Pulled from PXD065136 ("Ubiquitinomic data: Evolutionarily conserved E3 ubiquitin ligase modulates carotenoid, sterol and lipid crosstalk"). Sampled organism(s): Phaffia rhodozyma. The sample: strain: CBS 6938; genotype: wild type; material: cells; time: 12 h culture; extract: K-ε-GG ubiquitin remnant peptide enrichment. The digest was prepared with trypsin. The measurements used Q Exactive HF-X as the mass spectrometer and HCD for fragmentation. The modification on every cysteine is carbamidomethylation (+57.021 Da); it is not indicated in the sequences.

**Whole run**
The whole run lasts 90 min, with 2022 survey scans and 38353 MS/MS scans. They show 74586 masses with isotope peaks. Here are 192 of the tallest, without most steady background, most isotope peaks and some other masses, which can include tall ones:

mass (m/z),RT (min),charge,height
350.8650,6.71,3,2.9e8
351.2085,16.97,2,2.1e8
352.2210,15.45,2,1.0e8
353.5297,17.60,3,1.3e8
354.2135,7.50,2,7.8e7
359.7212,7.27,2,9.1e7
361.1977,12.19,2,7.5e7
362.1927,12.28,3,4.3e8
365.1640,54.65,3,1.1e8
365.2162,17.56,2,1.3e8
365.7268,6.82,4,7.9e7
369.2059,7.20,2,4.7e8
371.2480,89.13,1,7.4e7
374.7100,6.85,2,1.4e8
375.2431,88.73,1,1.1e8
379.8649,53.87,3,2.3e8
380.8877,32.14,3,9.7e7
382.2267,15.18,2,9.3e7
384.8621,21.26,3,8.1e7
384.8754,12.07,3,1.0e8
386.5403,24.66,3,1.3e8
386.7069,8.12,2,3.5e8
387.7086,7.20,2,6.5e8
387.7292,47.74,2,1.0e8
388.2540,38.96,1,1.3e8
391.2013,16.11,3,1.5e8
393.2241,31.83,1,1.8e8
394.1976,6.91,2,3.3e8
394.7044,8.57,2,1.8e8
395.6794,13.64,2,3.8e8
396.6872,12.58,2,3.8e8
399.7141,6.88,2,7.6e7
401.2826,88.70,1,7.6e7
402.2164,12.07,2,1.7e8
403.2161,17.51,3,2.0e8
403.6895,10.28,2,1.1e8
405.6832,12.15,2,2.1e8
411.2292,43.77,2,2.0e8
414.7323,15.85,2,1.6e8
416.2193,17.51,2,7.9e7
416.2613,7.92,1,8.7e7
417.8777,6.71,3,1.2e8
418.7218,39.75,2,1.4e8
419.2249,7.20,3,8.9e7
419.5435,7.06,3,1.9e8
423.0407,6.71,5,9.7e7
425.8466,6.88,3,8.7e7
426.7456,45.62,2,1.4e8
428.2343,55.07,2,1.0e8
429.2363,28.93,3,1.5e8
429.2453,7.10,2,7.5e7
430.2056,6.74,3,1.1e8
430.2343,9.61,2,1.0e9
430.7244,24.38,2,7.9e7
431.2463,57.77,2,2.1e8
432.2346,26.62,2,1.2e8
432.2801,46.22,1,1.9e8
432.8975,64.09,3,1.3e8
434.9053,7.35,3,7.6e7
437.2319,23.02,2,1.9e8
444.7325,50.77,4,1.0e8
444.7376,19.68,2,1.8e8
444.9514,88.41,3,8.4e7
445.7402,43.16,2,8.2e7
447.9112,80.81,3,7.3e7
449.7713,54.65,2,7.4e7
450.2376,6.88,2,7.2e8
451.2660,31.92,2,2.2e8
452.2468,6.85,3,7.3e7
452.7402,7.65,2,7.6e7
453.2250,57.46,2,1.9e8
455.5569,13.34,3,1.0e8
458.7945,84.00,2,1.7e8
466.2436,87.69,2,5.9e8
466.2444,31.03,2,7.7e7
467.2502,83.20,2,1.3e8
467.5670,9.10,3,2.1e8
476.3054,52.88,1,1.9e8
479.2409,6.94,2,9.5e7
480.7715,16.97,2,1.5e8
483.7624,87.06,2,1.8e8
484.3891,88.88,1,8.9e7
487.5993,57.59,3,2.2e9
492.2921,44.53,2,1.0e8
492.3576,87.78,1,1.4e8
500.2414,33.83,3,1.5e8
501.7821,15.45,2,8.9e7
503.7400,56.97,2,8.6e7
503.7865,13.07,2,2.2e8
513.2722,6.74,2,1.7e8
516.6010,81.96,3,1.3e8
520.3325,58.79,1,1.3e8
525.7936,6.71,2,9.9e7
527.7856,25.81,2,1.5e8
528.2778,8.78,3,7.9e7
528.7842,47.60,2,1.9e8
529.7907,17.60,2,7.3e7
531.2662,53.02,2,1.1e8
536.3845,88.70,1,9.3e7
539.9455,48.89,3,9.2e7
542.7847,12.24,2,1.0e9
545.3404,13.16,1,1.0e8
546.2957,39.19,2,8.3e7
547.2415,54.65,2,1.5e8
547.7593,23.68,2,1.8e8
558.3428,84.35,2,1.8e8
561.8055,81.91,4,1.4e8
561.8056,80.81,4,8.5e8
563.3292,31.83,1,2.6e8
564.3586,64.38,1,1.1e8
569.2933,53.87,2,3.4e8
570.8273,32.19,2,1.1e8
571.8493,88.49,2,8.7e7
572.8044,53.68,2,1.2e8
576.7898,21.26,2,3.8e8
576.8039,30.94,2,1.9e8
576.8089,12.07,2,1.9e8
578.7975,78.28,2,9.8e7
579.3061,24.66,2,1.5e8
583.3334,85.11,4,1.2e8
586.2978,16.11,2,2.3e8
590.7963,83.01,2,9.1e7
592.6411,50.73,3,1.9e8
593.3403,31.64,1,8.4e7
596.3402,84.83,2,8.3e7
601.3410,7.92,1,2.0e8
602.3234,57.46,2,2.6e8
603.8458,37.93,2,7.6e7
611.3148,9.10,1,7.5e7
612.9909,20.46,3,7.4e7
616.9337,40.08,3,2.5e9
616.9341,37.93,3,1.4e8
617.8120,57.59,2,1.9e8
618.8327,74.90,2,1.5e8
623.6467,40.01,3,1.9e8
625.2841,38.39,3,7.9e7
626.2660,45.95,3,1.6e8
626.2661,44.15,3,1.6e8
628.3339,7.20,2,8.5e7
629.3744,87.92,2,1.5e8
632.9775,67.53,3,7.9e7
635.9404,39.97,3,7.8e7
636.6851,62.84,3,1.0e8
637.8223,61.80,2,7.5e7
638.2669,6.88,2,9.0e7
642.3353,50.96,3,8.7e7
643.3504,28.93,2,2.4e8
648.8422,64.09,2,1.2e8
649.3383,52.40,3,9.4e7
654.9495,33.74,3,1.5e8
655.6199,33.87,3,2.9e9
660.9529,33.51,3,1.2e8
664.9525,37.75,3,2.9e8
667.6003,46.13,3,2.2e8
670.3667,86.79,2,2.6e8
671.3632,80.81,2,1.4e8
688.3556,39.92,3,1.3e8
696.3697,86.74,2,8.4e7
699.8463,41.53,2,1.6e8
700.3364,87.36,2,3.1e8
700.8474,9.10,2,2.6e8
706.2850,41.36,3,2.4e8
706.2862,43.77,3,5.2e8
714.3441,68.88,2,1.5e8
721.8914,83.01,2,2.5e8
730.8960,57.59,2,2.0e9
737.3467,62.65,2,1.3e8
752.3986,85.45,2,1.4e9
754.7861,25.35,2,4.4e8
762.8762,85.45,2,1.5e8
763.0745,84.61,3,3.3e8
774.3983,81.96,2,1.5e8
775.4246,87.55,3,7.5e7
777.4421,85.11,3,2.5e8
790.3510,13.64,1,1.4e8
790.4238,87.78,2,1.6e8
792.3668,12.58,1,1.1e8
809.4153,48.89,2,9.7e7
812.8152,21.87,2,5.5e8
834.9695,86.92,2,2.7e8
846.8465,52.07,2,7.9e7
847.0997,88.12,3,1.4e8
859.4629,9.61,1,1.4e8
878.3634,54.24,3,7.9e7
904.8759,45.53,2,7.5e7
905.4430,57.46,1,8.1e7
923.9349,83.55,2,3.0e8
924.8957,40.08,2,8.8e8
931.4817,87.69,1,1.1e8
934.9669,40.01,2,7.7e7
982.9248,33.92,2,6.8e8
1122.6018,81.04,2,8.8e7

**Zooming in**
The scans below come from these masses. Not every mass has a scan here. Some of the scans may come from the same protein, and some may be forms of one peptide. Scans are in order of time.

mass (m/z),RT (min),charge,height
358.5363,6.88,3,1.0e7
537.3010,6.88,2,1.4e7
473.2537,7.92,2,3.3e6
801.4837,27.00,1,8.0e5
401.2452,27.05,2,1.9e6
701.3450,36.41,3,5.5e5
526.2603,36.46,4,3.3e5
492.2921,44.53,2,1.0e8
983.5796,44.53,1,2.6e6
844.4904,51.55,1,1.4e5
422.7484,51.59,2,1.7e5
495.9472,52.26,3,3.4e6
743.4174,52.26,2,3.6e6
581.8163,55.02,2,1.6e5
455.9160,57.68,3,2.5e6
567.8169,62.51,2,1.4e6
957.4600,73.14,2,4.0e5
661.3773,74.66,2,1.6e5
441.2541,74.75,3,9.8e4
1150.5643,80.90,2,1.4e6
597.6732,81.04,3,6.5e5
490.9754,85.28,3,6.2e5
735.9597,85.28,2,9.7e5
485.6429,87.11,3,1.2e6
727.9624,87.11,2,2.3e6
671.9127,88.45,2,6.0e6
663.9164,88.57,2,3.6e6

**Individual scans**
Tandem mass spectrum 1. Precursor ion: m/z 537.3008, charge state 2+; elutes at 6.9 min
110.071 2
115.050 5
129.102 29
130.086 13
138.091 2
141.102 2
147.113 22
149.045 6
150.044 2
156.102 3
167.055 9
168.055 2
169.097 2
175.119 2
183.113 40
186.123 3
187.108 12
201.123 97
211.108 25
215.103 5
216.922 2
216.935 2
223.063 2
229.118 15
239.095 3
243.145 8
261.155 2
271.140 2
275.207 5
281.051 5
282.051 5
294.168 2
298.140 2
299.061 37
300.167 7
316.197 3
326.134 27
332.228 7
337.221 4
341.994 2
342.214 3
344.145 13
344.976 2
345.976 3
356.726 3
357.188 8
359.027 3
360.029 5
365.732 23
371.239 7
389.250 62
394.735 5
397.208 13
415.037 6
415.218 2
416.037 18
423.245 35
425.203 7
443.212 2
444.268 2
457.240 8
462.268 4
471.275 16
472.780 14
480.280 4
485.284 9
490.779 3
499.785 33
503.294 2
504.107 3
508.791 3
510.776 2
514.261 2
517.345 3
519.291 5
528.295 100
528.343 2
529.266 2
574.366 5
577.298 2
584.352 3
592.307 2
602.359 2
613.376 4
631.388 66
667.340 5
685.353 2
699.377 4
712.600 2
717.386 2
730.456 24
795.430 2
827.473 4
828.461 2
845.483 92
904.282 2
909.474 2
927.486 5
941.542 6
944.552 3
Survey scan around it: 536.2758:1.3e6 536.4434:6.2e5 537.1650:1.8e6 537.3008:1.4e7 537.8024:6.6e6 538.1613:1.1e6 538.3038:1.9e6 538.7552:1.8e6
Hits:
1. EVDVK[+114.0429]GGKK [fairly high, 95%]
From: 40S ribosomal protein S7 (A0A0F7SW97, Phaffia rhodozyma)
Peak identities:
147.113  y1
275.207  y2
332.228  y3
389.250  y4
631.388  y5
316.197  y5^2
730.456  y6
365.732  y6^2
845.483  y7
423.245  y7^2
944.552  y8
472.780  y8^2
229.118  b2
344.145  b3
443.212  b4
685.353  b5
927.486  b8
129.102  y1-18
130.086  y1-17
371.239  y4-18
827.473  y7-18
828.461  y7-17
211.108  b2-18
326.134  b3-18
425.203  b4-18
667.340  b5-18
909.474  b8-18
201.123  a2
415.218  a4
528.295  parent-18^2
115.050  int. GG
186.123  int. GK
187.108  int. VD-28
215.103  int. VD
243.145  int. GGK
300.167  int. K[+114.0429]G
342.214  int. VK[+114.0429]
357.188  int. K[+114.0429]GG
457.240  int. DVK[+114.0429]
485.284  int. K[+114.0429]GGK
514.261  int. DVK[+114.0429]G

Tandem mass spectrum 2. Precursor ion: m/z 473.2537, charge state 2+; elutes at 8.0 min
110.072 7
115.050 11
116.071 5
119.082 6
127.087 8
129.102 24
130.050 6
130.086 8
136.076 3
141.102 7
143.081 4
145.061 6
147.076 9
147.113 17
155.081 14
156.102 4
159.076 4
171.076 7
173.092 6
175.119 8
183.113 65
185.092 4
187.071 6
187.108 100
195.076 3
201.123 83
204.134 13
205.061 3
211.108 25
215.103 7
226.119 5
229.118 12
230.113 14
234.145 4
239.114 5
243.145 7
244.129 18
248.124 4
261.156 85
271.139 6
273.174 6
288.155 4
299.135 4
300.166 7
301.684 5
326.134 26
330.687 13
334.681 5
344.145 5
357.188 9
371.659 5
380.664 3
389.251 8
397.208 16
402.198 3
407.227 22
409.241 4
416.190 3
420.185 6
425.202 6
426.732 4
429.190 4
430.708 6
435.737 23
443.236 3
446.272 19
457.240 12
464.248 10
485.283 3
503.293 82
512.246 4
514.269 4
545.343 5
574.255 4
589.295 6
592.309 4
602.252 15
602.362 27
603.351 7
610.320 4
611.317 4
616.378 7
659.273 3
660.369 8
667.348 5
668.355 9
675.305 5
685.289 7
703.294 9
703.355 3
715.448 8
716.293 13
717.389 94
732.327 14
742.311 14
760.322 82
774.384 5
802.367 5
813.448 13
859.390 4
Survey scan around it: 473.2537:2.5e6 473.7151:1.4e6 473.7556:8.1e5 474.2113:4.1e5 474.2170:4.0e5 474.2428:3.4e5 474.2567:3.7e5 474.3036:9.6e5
Compared with scan 1, the neutral mass is about 128.09 Da lighter. Recurring here: scan 1's b2, b3 and y1. Moved by the same mass, divided by the ion's charge: that scan's y3 to 204.134 (y2 here), y4 to 261.156 (y3 here), y5 to 503.293 (y4 here), y6 to 602.362 (y5 here), y6^2 to 301.684 (y5^2 here).
Hits:
1. EVDVK[+114.0429]GGK [high, 99%]
From: 40S ribosomal protein S7 (A0A0F7SW97, Phaffia rhodozyma)
Peak identities:
147.113  y1
204.134  y2
261.156  y3
503.293  y4
602.362  y5
301.684  y5^2
717.389  y6
229.118  b2
344.145  b3
129.102  y1-18
130.086  y1-17
187.108  y2-17
243.145  y3-18
244.129  y3-17
485.283  y4-18
211.108  b2-18
326.134  b3-18
425.202  b4-18
201.123  a2
464.248  parent-18^2
115.050  int. GG
215.103  int. VD
300.166  int. K[+114.0429]G
357.188  int. K[+114.0429]GG
457.240  int. DVK[+114.0429]

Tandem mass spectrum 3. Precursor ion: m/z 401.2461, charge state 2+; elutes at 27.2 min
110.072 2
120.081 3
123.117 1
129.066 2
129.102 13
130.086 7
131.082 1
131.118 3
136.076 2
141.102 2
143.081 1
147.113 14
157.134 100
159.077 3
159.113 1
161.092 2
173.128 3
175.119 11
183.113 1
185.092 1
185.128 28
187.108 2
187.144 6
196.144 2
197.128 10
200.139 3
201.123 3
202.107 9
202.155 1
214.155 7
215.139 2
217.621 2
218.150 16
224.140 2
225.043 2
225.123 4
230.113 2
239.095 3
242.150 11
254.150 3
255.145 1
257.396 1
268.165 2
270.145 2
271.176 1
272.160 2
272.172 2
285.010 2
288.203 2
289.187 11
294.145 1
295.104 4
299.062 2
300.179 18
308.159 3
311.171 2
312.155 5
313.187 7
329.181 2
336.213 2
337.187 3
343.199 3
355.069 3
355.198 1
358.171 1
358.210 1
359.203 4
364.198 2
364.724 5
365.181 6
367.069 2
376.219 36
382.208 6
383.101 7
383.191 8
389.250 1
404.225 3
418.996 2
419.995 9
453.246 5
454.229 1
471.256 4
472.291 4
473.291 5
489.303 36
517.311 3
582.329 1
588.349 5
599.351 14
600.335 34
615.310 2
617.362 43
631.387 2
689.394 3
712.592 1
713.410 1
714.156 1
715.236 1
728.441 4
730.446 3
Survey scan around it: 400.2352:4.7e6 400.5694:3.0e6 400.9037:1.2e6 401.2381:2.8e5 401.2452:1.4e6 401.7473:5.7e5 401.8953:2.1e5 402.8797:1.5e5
Hits:
1. ALQISAAK [high, 99%]
From: 40S ribosomal protein S7 (A0A0F7SW97, Phaffia rhodozyma)
Peak identities:
147.113  y1
218.150  y2
289.187  y3
376.219  y4
489.303  y5
617.362  y6
730.446  y7
185.128  b2
313.187  b3
129.102  y1-18
130.086  y1-17
200.139  y2-18
201.123  y2-17
271.176  y3-18
272.160  y3-17
358.210  y4-18
599.351  y6-18
600.335  y6-17
300.179  y6-18^2
157.134  a2
131.082  int. SA-28
143.081  int. AA
159.077  int. SA
214.155  int. LQ-28
230.113  int. SAA
242.150  int. LQ
311.171  int. QIS-18
329.181  int. QIS
343.199  int. ISAA

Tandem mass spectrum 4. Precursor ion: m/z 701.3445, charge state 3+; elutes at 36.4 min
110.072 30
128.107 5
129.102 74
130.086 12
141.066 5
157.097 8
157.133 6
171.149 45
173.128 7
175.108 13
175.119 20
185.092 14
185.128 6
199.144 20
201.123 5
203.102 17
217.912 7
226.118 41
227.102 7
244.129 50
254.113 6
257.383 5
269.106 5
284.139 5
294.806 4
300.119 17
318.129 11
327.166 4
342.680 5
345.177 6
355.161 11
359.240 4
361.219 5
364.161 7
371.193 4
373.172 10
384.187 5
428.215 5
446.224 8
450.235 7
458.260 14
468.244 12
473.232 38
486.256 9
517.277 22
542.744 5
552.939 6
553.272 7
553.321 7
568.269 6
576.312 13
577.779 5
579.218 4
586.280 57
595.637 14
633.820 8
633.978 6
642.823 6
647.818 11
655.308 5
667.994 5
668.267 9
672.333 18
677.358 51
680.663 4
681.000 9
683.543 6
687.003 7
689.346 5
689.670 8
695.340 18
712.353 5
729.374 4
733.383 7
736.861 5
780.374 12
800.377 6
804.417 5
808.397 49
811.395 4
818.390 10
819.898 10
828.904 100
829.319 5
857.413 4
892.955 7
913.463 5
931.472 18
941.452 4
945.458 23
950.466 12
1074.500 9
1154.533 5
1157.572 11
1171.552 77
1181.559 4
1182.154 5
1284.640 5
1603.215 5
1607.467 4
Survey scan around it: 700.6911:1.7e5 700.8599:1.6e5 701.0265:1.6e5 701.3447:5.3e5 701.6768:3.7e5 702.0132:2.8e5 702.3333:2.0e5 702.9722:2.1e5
Hits:
1. TTDKPSSTLPEHMTSQSVR [high, 99%]
From: Gtp binding protein (A0A0F7SJ19, Phaffia rhodozyma)
Peak identities:
175.119  y1
361.219  y3
576.312  y5
677.358  y6
808.397  y7
945.458  y8
473.232  y8^2
1074.500  y9
1171.552  y10
586.280  y10^2
1284.640  y11
642.823  y11^2
736.861  y13^2
780.374  y14^2
828.904  y15^2
892.955  y16^2
595.637  y16^3
950.466  y17^2
633.978  y17^3
203.102  b2
318.129  b3
446.224  b4
818.390  b8
931.472  b9
1157.572  b11
647.818  b12^2
1154.533  y10-17
633.820  y11-18^2
819.898  y15-18^2
941.452  y17-18^2
185.092  b2-18
300.119  b3-18
428.215  b4-18
800.377  b8-18
913.463  b9-18
175.108  a2
695.340  parent-18^3
227.102  int. PE
244.129  int. DK
269.106  int. HM
327.166  int. TDK-18
345.177  int. TDK
364.161  int. PEH
373.172  int. PSST
486.256  int. PSSTL
110.072  imm. H

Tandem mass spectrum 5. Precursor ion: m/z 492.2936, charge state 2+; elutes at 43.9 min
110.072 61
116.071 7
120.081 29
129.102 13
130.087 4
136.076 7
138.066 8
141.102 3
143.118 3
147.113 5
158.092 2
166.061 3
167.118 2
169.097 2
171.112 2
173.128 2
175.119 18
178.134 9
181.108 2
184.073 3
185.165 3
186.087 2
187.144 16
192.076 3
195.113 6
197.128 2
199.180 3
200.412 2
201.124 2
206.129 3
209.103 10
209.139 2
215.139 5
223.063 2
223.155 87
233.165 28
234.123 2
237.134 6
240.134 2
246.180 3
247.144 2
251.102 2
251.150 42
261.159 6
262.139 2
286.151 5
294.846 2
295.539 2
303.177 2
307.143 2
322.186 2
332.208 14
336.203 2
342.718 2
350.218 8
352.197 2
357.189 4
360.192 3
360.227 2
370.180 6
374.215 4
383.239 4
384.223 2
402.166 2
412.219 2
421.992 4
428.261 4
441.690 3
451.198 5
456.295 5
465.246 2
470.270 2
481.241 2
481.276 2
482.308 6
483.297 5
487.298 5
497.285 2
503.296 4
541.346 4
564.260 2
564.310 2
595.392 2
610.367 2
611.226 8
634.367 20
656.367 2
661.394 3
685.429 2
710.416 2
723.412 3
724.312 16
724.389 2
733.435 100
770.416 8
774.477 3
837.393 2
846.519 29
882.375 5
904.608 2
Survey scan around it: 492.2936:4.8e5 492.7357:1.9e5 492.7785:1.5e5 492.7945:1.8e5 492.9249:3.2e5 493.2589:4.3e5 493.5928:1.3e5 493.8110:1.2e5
Hits:
1. HIVFLAQR [high, 99%]
From: 40S ribosomal protein S7 (A0A0F7SW97, Phaffia rhodozyma)
Peak identities:
175.119  y1
303.177  y2
374.215  y3
487.298  y4
634.367  y5
733.435  y6
846.519  y7
251.150  b2
350.218  b3
497.285  b4
610.367  b5
158.092  y1-17
286.151  y2-17
357.189  y3-17
470.270  y4-17
332.208  b3-18
223.155  a2
233.165  int. FL-28
247.144  int. VF
261.159  int. FL
360.227  int. IVF
110.072  imm. H
120.081  imm. F

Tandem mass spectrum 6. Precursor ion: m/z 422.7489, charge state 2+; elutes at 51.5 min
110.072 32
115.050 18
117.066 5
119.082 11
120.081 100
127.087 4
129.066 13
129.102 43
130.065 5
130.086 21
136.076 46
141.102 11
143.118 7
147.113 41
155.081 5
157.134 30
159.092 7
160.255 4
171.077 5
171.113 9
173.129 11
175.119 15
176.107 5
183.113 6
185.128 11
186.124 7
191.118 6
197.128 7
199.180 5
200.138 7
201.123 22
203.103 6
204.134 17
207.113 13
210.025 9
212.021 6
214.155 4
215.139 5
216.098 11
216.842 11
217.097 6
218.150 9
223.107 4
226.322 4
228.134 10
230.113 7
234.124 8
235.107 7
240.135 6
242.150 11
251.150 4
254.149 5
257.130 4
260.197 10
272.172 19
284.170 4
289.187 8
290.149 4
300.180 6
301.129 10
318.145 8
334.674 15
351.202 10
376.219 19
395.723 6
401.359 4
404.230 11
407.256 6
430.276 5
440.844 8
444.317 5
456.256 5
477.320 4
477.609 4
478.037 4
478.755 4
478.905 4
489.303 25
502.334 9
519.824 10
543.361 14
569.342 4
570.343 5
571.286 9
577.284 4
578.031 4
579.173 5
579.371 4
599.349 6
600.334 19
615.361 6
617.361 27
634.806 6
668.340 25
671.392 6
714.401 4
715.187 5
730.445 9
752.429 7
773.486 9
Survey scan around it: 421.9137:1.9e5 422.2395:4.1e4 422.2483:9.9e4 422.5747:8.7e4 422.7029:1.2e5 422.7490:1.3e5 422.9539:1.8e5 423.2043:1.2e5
Against scan 3, the neutral mass is about 43.01 Da heavier. Shared peaks include that scan's y1, y2, y3, y4, y5, y6 and y7. Moved by the same mass: scan 3's b2 to 228.134.
Hits:
1. [+43.0058]-ALQISAAK [fairly high, 90%]
From: 40S ribosomal protein S7 (A0A0F7SW97, Phaffia rhodozyma)
Peak identities:
147.113  y1
218.150  y2
289.187  y3
376.219  y4
489.303  y5
617.361  y6
730.445  y7
115.050  b1
228.134  b2
129.102  y1-18
130.086  y1-17
201.123  y2-17
599.349  y6-18
600.334  y6-17
300.180  y6-18^2
200.138  a2
230.113  int. SAA

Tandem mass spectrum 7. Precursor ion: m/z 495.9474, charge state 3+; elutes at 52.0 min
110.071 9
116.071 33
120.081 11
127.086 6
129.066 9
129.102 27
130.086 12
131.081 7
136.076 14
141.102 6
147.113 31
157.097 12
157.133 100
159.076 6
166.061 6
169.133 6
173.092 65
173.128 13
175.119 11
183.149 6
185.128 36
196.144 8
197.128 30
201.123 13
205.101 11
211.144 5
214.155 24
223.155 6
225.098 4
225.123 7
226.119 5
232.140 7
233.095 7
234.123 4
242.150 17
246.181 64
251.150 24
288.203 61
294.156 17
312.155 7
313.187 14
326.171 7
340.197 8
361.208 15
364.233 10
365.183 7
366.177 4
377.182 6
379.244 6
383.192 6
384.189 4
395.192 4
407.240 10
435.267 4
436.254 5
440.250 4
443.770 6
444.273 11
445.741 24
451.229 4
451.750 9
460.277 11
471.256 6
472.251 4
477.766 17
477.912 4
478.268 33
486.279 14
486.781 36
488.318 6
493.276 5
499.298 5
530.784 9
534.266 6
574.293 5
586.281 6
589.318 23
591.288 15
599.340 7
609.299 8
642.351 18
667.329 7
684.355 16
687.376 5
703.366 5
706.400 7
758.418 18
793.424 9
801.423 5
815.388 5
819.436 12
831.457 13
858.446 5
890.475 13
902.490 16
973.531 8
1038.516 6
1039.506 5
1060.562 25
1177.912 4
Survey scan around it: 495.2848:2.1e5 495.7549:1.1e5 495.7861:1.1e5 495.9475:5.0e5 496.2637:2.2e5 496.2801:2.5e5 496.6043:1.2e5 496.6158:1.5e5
Relative to scan 3, the neutral mass is about 684.34 Da heavier. Shared peaks include scan 3's b2, b3 and y1. Moved by the same mass: that scan's y2 to 902.490 (y7 here), y3 to 973.531 (y8 here), y4 to 1060.562 (y9 here).
Hits:
1. ALQISAAK[+114.0429]EVDVK [high, 99%]
From: 40S ribosomal protein S7 (A0A0F7SW97, Phaffia rhodozyma)
Peak identities:
147.113  y1
246.181  y2
361.208  y3
460.277  y4
589.318  y5
831.457  y6
902.490  y7
451.750  y7^2
973.531  y8
1060.562  y9
530.784  y9^2
185.128  b2
313.187  b3
129.102  y1-18
130.086  y1-17
478.268  y8-18^2
642.351  y11-18^2
157.133  a2
471.256  int. K[+114.0429]EV
472.251  int. SAAK[+114.0429]
586.281  int. K[+114.0429]EVD

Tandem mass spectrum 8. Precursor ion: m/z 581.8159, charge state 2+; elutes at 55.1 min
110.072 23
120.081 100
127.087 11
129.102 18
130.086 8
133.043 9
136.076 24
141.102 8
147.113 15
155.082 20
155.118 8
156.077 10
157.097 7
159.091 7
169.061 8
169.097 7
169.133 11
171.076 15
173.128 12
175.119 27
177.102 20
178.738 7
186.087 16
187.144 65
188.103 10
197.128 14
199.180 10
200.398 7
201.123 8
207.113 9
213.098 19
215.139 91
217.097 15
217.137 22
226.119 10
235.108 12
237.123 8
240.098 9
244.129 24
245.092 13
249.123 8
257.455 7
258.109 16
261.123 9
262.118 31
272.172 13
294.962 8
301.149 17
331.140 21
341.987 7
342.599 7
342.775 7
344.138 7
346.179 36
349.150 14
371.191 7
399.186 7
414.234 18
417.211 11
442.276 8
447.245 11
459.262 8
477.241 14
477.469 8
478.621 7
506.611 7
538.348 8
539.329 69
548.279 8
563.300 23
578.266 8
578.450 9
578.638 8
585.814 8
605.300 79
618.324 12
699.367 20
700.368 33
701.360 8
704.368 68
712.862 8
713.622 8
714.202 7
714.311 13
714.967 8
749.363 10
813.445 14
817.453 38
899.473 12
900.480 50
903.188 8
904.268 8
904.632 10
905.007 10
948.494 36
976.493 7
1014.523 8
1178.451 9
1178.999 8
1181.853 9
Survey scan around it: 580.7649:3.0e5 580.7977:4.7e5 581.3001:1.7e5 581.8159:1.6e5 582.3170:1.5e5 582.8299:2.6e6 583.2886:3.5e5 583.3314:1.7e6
Hits:
1. TLMIVGASGTGR [high, 99%]
From: Gtp binding protein (A0A0F7SJ19, Phaffia rhodozyma)
Peak identities:
175.119  y1
477.241  y5
548.279  y6
605.300  y7
704.368  y8
817.453  y9
948.494  y10
215.139  b2
346.179  b3
459.262  b4
197.128  b2-18
187.144  a2

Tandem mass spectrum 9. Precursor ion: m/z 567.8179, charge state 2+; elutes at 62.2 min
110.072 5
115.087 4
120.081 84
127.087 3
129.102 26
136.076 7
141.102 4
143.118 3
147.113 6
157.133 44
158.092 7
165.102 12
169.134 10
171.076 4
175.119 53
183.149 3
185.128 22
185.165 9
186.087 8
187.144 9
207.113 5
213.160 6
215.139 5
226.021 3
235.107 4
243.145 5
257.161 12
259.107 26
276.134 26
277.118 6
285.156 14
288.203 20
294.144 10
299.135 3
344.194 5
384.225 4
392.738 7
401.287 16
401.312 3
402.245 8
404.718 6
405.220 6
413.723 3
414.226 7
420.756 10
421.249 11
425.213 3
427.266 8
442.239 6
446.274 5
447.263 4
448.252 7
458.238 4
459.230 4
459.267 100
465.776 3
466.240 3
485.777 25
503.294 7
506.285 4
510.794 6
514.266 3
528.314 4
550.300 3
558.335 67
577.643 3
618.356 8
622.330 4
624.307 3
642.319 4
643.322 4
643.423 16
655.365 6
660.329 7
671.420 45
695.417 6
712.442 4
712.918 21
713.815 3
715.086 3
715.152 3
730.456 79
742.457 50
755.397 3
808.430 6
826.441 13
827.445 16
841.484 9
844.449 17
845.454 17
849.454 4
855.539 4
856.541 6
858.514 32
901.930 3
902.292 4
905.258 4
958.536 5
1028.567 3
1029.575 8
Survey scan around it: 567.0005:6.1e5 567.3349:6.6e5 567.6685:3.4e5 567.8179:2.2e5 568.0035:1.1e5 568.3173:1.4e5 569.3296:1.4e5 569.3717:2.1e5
Hits:
1. [+42.0106]-SFQSK[+114.0429]ILR [high, 99%]
From: 40S ribosomal protein S7 (A0A0F7SW97, Phaffia rhodozyma)
Peak identities:
175.119  y1
288.203  y2
401.287  y3
643.423  y4
730.456  y5
858.514  y6
503.294  y7^2
277.118  b2
158.092  y1-17
712.442  y5-18
841.484  y6-17
420.756  y6-18^2
421.249  y6-17^2
259.107  b2-18
458.238  int. QSK[+114.0429]
120.081  imm. F

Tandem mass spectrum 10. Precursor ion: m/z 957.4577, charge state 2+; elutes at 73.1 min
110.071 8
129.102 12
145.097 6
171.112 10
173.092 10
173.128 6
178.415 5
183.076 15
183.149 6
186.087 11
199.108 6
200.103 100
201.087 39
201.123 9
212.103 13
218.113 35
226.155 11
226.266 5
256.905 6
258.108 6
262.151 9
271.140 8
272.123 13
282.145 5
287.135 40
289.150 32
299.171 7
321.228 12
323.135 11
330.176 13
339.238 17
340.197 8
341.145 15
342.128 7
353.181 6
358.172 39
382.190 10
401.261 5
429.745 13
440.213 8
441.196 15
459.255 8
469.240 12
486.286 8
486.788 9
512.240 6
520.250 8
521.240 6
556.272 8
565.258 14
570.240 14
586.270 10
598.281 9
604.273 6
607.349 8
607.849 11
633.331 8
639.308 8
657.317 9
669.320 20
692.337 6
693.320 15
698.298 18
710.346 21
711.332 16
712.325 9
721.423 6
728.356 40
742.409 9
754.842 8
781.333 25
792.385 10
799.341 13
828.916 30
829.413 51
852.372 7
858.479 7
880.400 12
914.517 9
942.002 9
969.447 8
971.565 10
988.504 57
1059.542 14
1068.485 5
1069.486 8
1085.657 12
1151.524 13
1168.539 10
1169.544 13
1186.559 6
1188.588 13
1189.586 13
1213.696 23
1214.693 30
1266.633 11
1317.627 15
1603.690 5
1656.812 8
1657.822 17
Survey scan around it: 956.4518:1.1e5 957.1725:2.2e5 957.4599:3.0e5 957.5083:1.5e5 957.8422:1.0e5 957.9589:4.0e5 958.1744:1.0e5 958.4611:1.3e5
Hits:
1. TANAPTTAPDEVEQTVAQA [high, 99%]
From: 40S ribosomal protein S7 (A0A0F7SW97, Phaffia rhodozyma)
Peak identities:
218.113  y2
289.150  y3
1186.559  y11
173.092  b2
287.135  b3
358.172  b4
556.272  b6
657.317  b7
728.356  b8
1069.486  b11
1168.539  b12
200.103  y2-18
201.087  y2-17
271.140  y3-18
272.123  y3-17
341.145  b4-17
639.308  b7-18
710.346  b8-18
711.332  b8-17
1151.524  b12-17
145.097  a2
330.176  a4
299.171  int. VAQ
342.128  int. PDE
441.196  int. PDEV
570.240  int. PDEVE
698.298  int. PDEVEQ
1169.544  b12 13C

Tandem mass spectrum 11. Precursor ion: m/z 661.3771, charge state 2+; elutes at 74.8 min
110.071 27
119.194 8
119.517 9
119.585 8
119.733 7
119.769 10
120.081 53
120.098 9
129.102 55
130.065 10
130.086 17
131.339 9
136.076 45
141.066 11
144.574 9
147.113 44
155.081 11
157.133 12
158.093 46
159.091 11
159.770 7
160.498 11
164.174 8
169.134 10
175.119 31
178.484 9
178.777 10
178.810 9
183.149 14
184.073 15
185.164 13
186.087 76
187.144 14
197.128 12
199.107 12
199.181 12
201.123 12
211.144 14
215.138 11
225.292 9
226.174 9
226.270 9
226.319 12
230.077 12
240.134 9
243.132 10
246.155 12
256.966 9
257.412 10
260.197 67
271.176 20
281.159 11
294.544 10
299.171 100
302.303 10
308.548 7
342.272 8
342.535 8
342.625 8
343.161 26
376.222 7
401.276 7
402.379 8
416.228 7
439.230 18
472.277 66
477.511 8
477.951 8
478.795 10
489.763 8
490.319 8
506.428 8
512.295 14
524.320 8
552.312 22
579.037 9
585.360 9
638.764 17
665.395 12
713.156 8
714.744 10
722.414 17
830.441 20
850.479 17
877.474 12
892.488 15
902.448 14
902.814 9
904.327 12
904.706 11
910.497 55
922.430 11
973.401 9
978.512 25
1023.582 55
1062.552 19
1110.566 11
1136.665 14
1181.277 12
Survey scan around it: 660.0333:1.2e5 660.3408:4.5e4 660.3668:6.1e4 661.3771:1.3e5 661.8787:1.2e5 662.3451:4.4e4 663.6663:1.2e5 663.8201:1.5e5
Hits:
1. NALLSTHLPDLK [high, 99%]
From: Gtp binding protein (A0A0F7SJ19, Phaffia rhodozyma)
Peak identities:
147.113  y1
260.197  y2
472.277  y4
585.360  y5
722.414  y6
910.497  y8
1023.582  y9
512.295  y9^2
1136.665  y10
186.087  b2
299.171  b3
850.479  b8
1062.552  b10
129.102  y1-18
130.086  y1-17
892.488  y8-18
281.159  b3-18
158.093  a2
271.176  a3
183.149  int. LP-28
201.123  int. LS
211.144  int. LP
439.230  int. LSTH
110.071  imm. H

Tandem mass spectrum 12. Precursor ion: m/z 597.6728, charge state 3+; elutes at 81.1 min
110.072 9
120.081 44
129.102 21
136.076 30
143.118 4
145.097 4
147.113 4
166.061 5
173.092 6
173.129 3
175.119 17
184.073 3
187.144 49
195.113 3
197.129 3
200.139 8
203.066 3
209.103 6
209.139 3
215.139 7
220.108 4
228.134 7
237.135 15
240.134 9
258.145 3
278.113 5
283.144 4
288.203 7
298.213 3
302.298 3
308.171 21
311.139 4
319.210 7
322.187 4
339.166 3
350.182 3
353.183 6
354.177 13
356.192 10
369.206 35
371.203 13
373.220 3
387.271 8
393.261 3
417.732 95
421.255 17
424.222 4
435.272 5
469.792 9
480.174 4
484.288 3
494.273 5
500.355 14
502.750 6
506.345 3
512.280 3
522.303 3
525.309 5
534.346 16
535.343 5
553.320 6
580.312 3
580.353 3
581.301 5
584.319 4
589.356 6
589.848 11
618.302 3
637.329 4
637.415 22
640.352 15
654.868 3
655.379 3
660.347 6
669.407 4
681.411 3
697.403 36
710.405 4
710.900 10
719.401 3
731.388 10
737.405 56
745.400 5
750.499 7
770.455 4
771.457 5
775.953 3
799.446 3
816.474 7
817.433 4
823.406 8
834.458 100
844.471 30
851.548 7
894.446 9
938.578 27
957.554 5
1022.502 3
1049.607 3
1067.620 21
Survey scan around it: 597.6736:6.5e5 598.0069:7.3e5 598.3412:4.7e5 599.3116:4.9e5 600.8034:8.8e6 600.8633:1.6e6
Hits:
1. VHALIYFIPPSGHALR [high, 99%]
From: Gtp binding protein (A0A0F7SJ19, Phaffia rhodozyma)
Peak identities:
175.119  y1
288.203  y2
553.320  y5
640.352  y6
737.405  y7
369.206  y7^2
834.458  y8
417.732  y8^2
237.135  b2
308.171  b3
421.255  b4
697.403  b6
844.471  b7
957.554  b8
719.401  y7-18
817.433  y8-17
209.139  a2
393.261  a4
669.407  a6
816.474  a7
195.113  int. PP
209.103  int. HA
283.144  int. YF-28
298.213  int. ALI
311.139  int. YF
322.187  int. HAL
339.166  int. PPSG
424.222  int. IYF
435.272  int. HALI
110.072  imm. H
120.081  imm. F
136.076  imm. Y

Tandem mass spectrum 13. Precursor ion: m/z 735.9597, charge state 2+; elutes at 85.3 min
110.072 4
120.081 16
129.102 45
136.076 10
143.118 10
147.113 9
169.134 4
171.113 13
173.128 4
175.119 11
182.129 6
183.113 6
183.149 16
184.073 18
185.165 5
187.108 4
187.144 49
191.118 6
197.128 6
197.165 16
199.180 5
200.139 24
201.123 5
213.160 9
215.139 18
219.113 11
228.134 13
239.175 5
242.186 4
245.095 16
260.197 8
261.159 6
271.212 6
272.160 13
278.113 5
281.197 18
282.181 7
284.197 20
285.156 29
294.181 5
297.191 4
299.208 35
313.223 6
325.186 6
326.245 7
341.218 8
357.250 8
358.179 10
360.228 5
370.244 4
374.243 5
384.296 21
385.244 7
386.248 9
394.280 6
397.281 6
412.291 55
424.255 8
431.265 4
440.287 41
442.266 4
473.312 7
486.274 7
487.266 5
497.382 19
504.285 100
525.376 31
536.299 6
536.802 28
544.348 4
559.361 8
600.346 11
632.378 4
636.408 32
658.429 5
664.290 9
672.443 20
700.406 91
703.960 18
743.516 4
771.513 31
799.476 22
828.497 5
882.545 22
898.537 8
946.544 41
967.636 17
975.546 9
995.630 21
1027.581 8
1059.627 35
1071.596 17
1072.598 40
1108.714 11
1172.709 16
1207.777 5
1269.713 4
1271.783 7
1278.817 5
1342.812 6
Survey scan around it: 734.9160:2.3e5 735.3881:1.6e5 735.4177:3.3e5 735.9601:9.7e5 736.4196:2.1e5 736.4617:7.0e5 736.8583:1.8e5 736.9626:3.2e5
Hits:
1. KAVIIFVPVPM[+15.9949]LK [high, 99%]
From: 40S ribosomal protein S7 (A0A0F7SW97, Phaffia rhodozyma)
Peak identities:
147.113  y1
260.197  y2
504.285  y4
700.406  y6
799.476  y7
946.544  y8
1059.627  y9
1172.709  y10
1271.783  y11
1342.812  y12
200.139  b2
299.208  b3
412.291  b4
525.376  b5
672.443  b6
771.513  b7
967.636  b9
129.102  y1-18
242.186  y2-18
440.287  y4-64
486.274  y4-18
636.408  y6-64
882.545  y8-64
995.630  y9-64
1108.714  y10-64
1207.777  y11-64
1278.817  y12-64
182.129  b2-18
183.113  b2-17
281.197  b3-18
282.181  b3-17
394.280  b4-18
271.212  a3
384.296  a4
497.382  a5
743.516  a7
703.960  parent-64^2
143.118  int. AV-28
169.134  int. VP-28
171.113  int. AV
185.165  int. VI-28
197.128  int. VP
213.160  int. VI
245.095  int. PM[+15.9949]
261.159  int. IF
284.197  int. AVI
294.181  int. PVP
326.245  int. VII
358.179  int. PM[+15.9949]L
360.228  int. IFV
374.243  int. IIF
397.281  int. AVII
473.312  int. VIIF
120.081  imm. F

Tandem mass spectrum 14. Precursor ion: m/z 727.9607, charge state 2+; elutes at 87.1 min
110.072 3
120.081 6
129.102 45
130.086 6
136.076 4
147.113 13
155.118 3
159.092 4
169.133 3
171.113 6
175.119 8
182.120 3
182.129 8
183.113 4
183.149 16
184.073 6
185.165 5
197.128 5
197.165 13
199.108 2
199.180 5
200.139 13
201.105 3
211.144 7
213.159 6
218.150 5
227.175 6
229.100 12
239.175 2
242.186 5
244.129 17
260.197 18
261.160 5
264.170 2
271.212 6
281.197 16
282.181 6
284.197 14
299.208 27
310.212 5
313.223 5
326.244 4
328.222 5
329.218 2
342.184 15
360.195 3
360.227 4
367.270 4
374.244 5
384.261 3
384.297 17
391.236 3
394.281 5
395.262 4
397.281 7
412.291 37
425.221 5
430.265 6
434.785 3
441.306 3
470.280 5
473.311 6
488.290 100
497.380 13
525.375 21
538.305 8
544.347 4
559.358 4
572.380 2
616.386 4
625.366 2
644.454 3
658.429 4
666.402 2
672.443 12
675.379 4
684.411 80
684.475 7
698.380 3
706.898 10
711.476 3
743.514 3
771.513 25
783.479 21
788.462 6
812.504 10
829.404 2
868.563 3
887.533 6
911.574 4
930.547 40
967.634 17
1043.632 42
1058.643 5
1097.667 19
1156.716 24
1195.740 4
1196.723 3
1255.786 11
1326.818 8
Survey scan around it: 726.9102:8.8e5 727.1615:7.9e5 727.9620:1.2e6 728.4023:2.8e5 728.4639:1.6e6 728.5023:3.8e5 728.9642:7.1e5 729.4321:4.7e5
Compared with scan 13, this peptide measures about 16.00 Da lighter. Recurring here: scan 13's b3, b4, b5, b6, b7, b9, y1 and y2. Shifted by that mass: that scan's y4 to 488.290, y6 to 684.411, y7 to 783.479, y8 to 930.547, y9 to 1043.632.
Hits:
1. KAVIIFVPVPMLK [high, 99%]
From: 40S ribosomal protein S7 (A0A0F7SW97, Phaffia rhodozyma)
Peak identities:
147.113  y1
260.197  y2
391.236  y3
488.290  y4
684.411  y6
783.479  y7
930.547  y8
1043.632  y9
1156.716  y10
1255.786  y11
1326.818  y12
200.139  b2
299.208  b3
412.291  b4
525.375  b5
672.443  b6
771.513  b7
868.563  b8
434.785  b8^2
967.634  b9
129.102  y1-18
130.086  y1-17
242.186  y2-18
470.280  y4-18
182.129  b2-18
183.113  b2-17
281.197  b3-18
282.181  b3-17
394.281  b4-18
395.262  b4-17
271.212  a3
384.297  a4
497.380  a5
644.454  a6
743.514  a7
169.133  int. VP-28
171.113  int. AV
185.165  int. VI-28
197.128  int. VP
199.180  int. II-28
201.105  int. PM-28
213.159  int. VI
227.175  int. II
229.100  int. PM
261.160  int. IF
284.197  int. AVI
326.244  int. VII
342.184  int. PML
360.227  int. IFV
374.244  int. IIF
397.281  int. AVII
425.221  int. PVPM
473.311  int. VIIF
538.305  int. PVPML
120.081  imm. F

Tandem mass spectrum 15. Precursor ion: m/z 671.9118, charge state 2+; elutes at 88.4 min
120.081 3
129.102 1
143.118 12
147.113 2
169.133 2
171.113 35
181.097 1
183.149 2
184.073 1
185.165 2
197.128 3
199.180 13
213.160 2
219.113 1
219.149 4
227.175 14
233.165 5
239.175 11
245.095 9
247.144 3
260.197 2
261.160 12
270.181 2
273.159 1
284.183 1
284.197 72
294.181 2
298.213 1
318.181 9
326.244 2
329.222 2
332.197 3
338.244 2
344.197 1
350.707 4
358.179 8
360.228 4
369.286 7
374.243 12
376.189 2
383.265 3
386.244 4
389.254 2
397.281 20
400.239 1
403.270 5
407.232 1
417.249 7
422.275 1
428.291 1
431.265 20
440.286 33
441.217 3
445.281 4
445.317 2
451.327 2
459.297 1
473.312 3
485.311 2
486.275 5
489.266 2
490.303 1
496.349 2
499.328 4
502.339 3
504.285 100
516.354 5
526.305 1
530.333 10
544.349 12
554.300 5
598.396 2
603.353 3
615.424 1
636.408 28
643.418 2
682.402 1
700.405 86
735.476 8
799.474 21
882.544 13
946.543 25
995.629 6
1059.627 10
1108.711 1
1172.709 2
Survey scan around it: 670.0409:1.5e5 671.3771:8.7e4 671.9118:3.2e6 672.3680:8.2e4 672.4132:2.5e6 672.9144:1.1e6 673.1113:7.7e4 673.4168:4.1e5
Relative to scan 13, the neutral mass is about 128.10 Da lighter. Shared peaks include that scan's y1, y2, y4, y6, y7, y8, y9 and y10. Shifted by that mass: scan 13's b3 to 171.113 (b2 here), b4 to 284.197 (b3 here), b5 to 397.281 (b4 here), b6 to 544.349 (b5 here), b7 to 643.418 (b6 here).
Hits:
1. AVIIFVPVPM[+15.9949]LK [high, 99%]
From: 40S ribosomal protein S7 (A0A0F7SW97, Phaffia rhodozyma)
Peak identities:
147.113  y1
260.197  y2
407.232  y3
504.285  y4
603.353  y5
700.405  y6
350.707  y6^2
799.474  y7
400.239  y7^2
946.543  y8
1059.627  y9
1172.709  y10
171.113  b2
284.197  b3
397.281  b4
544.349  b5
643.418  b6
129.102  y1-18
440.286  y4-64
486.275  y4-18
636.408  y6-64
735.476  y7-64
882.544  y8-64
995.629  y9-64
1108.711  y10-64
143.118  a2
369.286  a4
516.354  a5
615.424  a6
169.133  int. VP-28
185.165  int. VI-28
197.128  int. VP
199.180  int. II-28
213.160  int. VI
219.149  int. FV-28
227.175  int. II
233.165  int. IF-28
245.095  int. PM[+15.9949]
247.144  int. FV
261.160  int. IF
294.181  int. PVP
326.244  int. VII
344.197  int. FVP
358.179  int. PM[+15.9949]L
360.228  int. IFV
374.243  int. IIF
441.217  int. PVPM[+15.9949]
473.312  int. VIIF
554.300  int. PVPM[+15.9949]L
120.081  imm. F

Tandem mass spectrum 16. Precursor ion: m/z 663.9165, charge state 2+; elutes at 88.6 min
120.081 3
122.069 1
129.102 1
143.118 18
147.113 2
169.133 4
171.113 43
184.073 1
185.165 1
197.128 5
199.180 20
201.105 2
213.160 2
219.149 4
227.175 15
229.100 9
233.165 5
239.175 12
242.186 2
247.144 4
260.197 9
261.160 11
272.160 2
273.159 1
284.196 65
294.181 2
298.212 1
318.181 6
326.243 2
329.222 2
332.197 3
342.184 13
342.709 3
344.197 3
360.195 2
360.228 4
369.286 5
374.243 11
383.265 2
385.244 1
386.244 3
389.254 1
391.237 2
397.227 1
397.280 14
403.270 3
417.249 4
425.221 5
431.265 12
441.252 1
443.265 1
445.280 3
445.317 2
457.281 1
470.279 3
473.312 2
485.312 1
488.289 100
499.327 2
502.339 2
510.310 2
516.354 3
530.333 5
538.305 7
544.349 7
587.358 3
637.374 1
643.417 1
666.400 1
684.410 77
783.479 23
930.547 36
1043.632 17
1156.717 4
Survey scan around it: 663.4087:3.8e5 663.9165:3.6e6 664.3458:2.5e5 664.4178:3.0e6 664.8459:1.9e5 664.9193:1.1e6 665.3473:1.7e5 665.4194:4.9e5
Against scan 15, the neutral mass is about 15.99 Da lighter. The peaks in common include scan 15's b2, b3, b4, b5, b6, y1 and y2. Shifted by that mass, divided by the ion's charge: scan 15's y3 to 391.237, y4 to 488.289, y5 to 587.358, y6 to 684.410, y6^2 to 342.709.
Hits:
1. AVIIFVPVPMLK [high, 99%]
From: 40S ribosomal protein S7 (A0A0F7SW97, Phaffia rhodozyma)
Peak identities:
147.113  y1
260.197  y2
391.237  y3
488.289  y4
587.358  y5
684.410  y6
342.709  y6^2
783.479  y7
930.547  y8
1043.632  y9
1156.717  y10
171.113  b2
284.196  b3
397.280  b4
544.349  b5
643.417  b6
129.102  y1-18
242.186  y2-18
470.279  y4-18
143.118  a2
369.286  a4
516.354  a5
169.133  int. VP-28
185.165  int. VI-28
197.128  int. VP
199.180  int. II-28
201.105  int. PM-28
213.160  int. VI
219.149  int. FV-28
227.175  int. II
229.100  int. PM
233.165  int. IF-28
247.144  int. FV
261.160  int. IF
294.181  int. PVP
326.243  int. VII
342.184  int. PML
344.197  int. FVP
360.228  int. IFV
374.243  int. IIF
425.221  int. PVPM
441.252  int. VPML
443.265  int. FVPV
457.281  int. IFVP
473.312  int. VIIF
538.305  int. PVPML
120.081  imm. F

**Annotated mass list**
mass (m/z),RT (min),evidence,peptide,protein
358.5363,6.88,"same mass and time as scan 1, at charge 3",EVDVK[+114.0429]GGKK,40S ribosomal protein S7 (A0A0F7SW97)
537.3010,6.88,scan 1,EVDVK[+114.0429]GGKK,40S ribosomal protein S7 (A0A0F7SW97)
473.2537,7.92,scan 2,EVDVK[+114.0429]GGK,40S ribosomal protein S7 (A0A0F7SW97)
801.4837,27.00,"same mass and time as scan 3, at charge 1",ALQISAAK,40S ribosomal protein S7 (A0A0F7SW97)
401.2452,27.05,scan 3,ALQISAAK,40S ribosomal protein S7 (A0A0F7SW97)
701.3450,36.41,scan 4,TTDKPSSTLPEHMTSQSVR,Gtp binding protein (A0A0F7SJ19)
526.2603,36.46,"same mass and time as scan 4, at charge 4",TTDKPSSTLPEHMTSQSVR,Gtp binding protein (A0A0F7SJ19)
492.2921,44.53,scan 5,HIVFLAQR,40S ribosomal protein S7 (A0A0F7SW97)
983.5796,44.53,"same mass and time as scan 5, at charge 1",HIVFLAQR,40S ribosomal protein S7 (A0A0F7SW97)
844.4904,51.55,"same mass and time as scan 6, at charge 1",[+43.0058]-ALQISAAK,40S ribosomal protein S7 (A0A0F7SW97)
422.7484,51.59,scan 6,[+43.0058]-ALQISAAK,40S ribosomal protein S7 (A0A0F7SW97)
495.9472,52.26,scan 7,ALQISAAK[+114.0429]EVDVK,40S ribosomal protein S7 (A0A0F7SW97)
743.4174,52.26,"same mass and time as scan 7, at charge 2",ALQISAAK[+114.0429]EVDVK,40S ribosomal protein S7 (A0A0F7SW97)
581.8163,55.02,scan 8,TLMIVGASGTGR,Gtp binding protein (A0A0F7SJ19)
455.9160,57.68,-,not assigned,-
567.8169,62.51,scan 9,[+42.0106]-SFQSK[+114.0429]ILR,40S ribosomal protein S7 (A0A0F7SW97)
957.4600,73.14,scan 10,TANAPTTAPDEVEQTVAQA,40S ribosomal protein S7 (A0A0F7SW97)
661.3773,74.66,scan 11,NALLSTHLPDLK,Gtp binding protein (A0A0F7SJ19)
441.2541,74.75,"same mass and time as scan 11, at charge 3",NALLSTHLPDLK,Gtp binding protein (A0A0F7SJ19)
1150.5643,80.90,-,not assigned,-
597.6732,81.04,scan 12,VHALIYFIPPSGHALR,Gtp binding protein (A0A0F7SJ19)
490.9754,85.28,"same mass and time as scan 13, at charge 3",KAVIIFVPVPM[+15.9949]LK,40S ribosomal protein S7 (A0A0F7SW97)
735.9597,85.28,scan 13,KAVIIFVPVPM[+15.9949]LK,40S ribosomal protein S7 (A0A0F7SW97)
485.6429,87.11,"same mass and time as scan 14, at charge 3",KAVIIFVPVPMLK,40S ribosomal protein S7 (A0A0F7SW97)
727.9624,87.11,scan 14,KAVIIFVPVPMLK,40S ribosomal protein S7 (A0A0F7SW97)
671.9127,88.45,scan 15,AVIIFVPVPM[+15.9949]LK,40S ribosomal protein S7 (A0A0F7SW97)
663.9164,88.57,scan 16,AVIIFVPVPMLK,40S ribosomal protein S7 (A0A0F7SW97)

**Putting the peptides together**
- Scans 1, 2, 3, 5, 6, 7, 9, 10, 13, 14, 15 and 16: 9 peptides of 40S ribosomal protein S7 (A0A0F7SW97, Phaffia rhodozyma). These scans cover residues 2-28, 45-73 and 94-101 of its 196 residues.
- Scans 4, 8, 11 and 12: 4 peptides of Gtp binding protein (A0A0F7SJ19, Phaffia rhodozyma). These scans cover residues 19-30, 128-143, 260-271 and 286-304 of its 354 residues.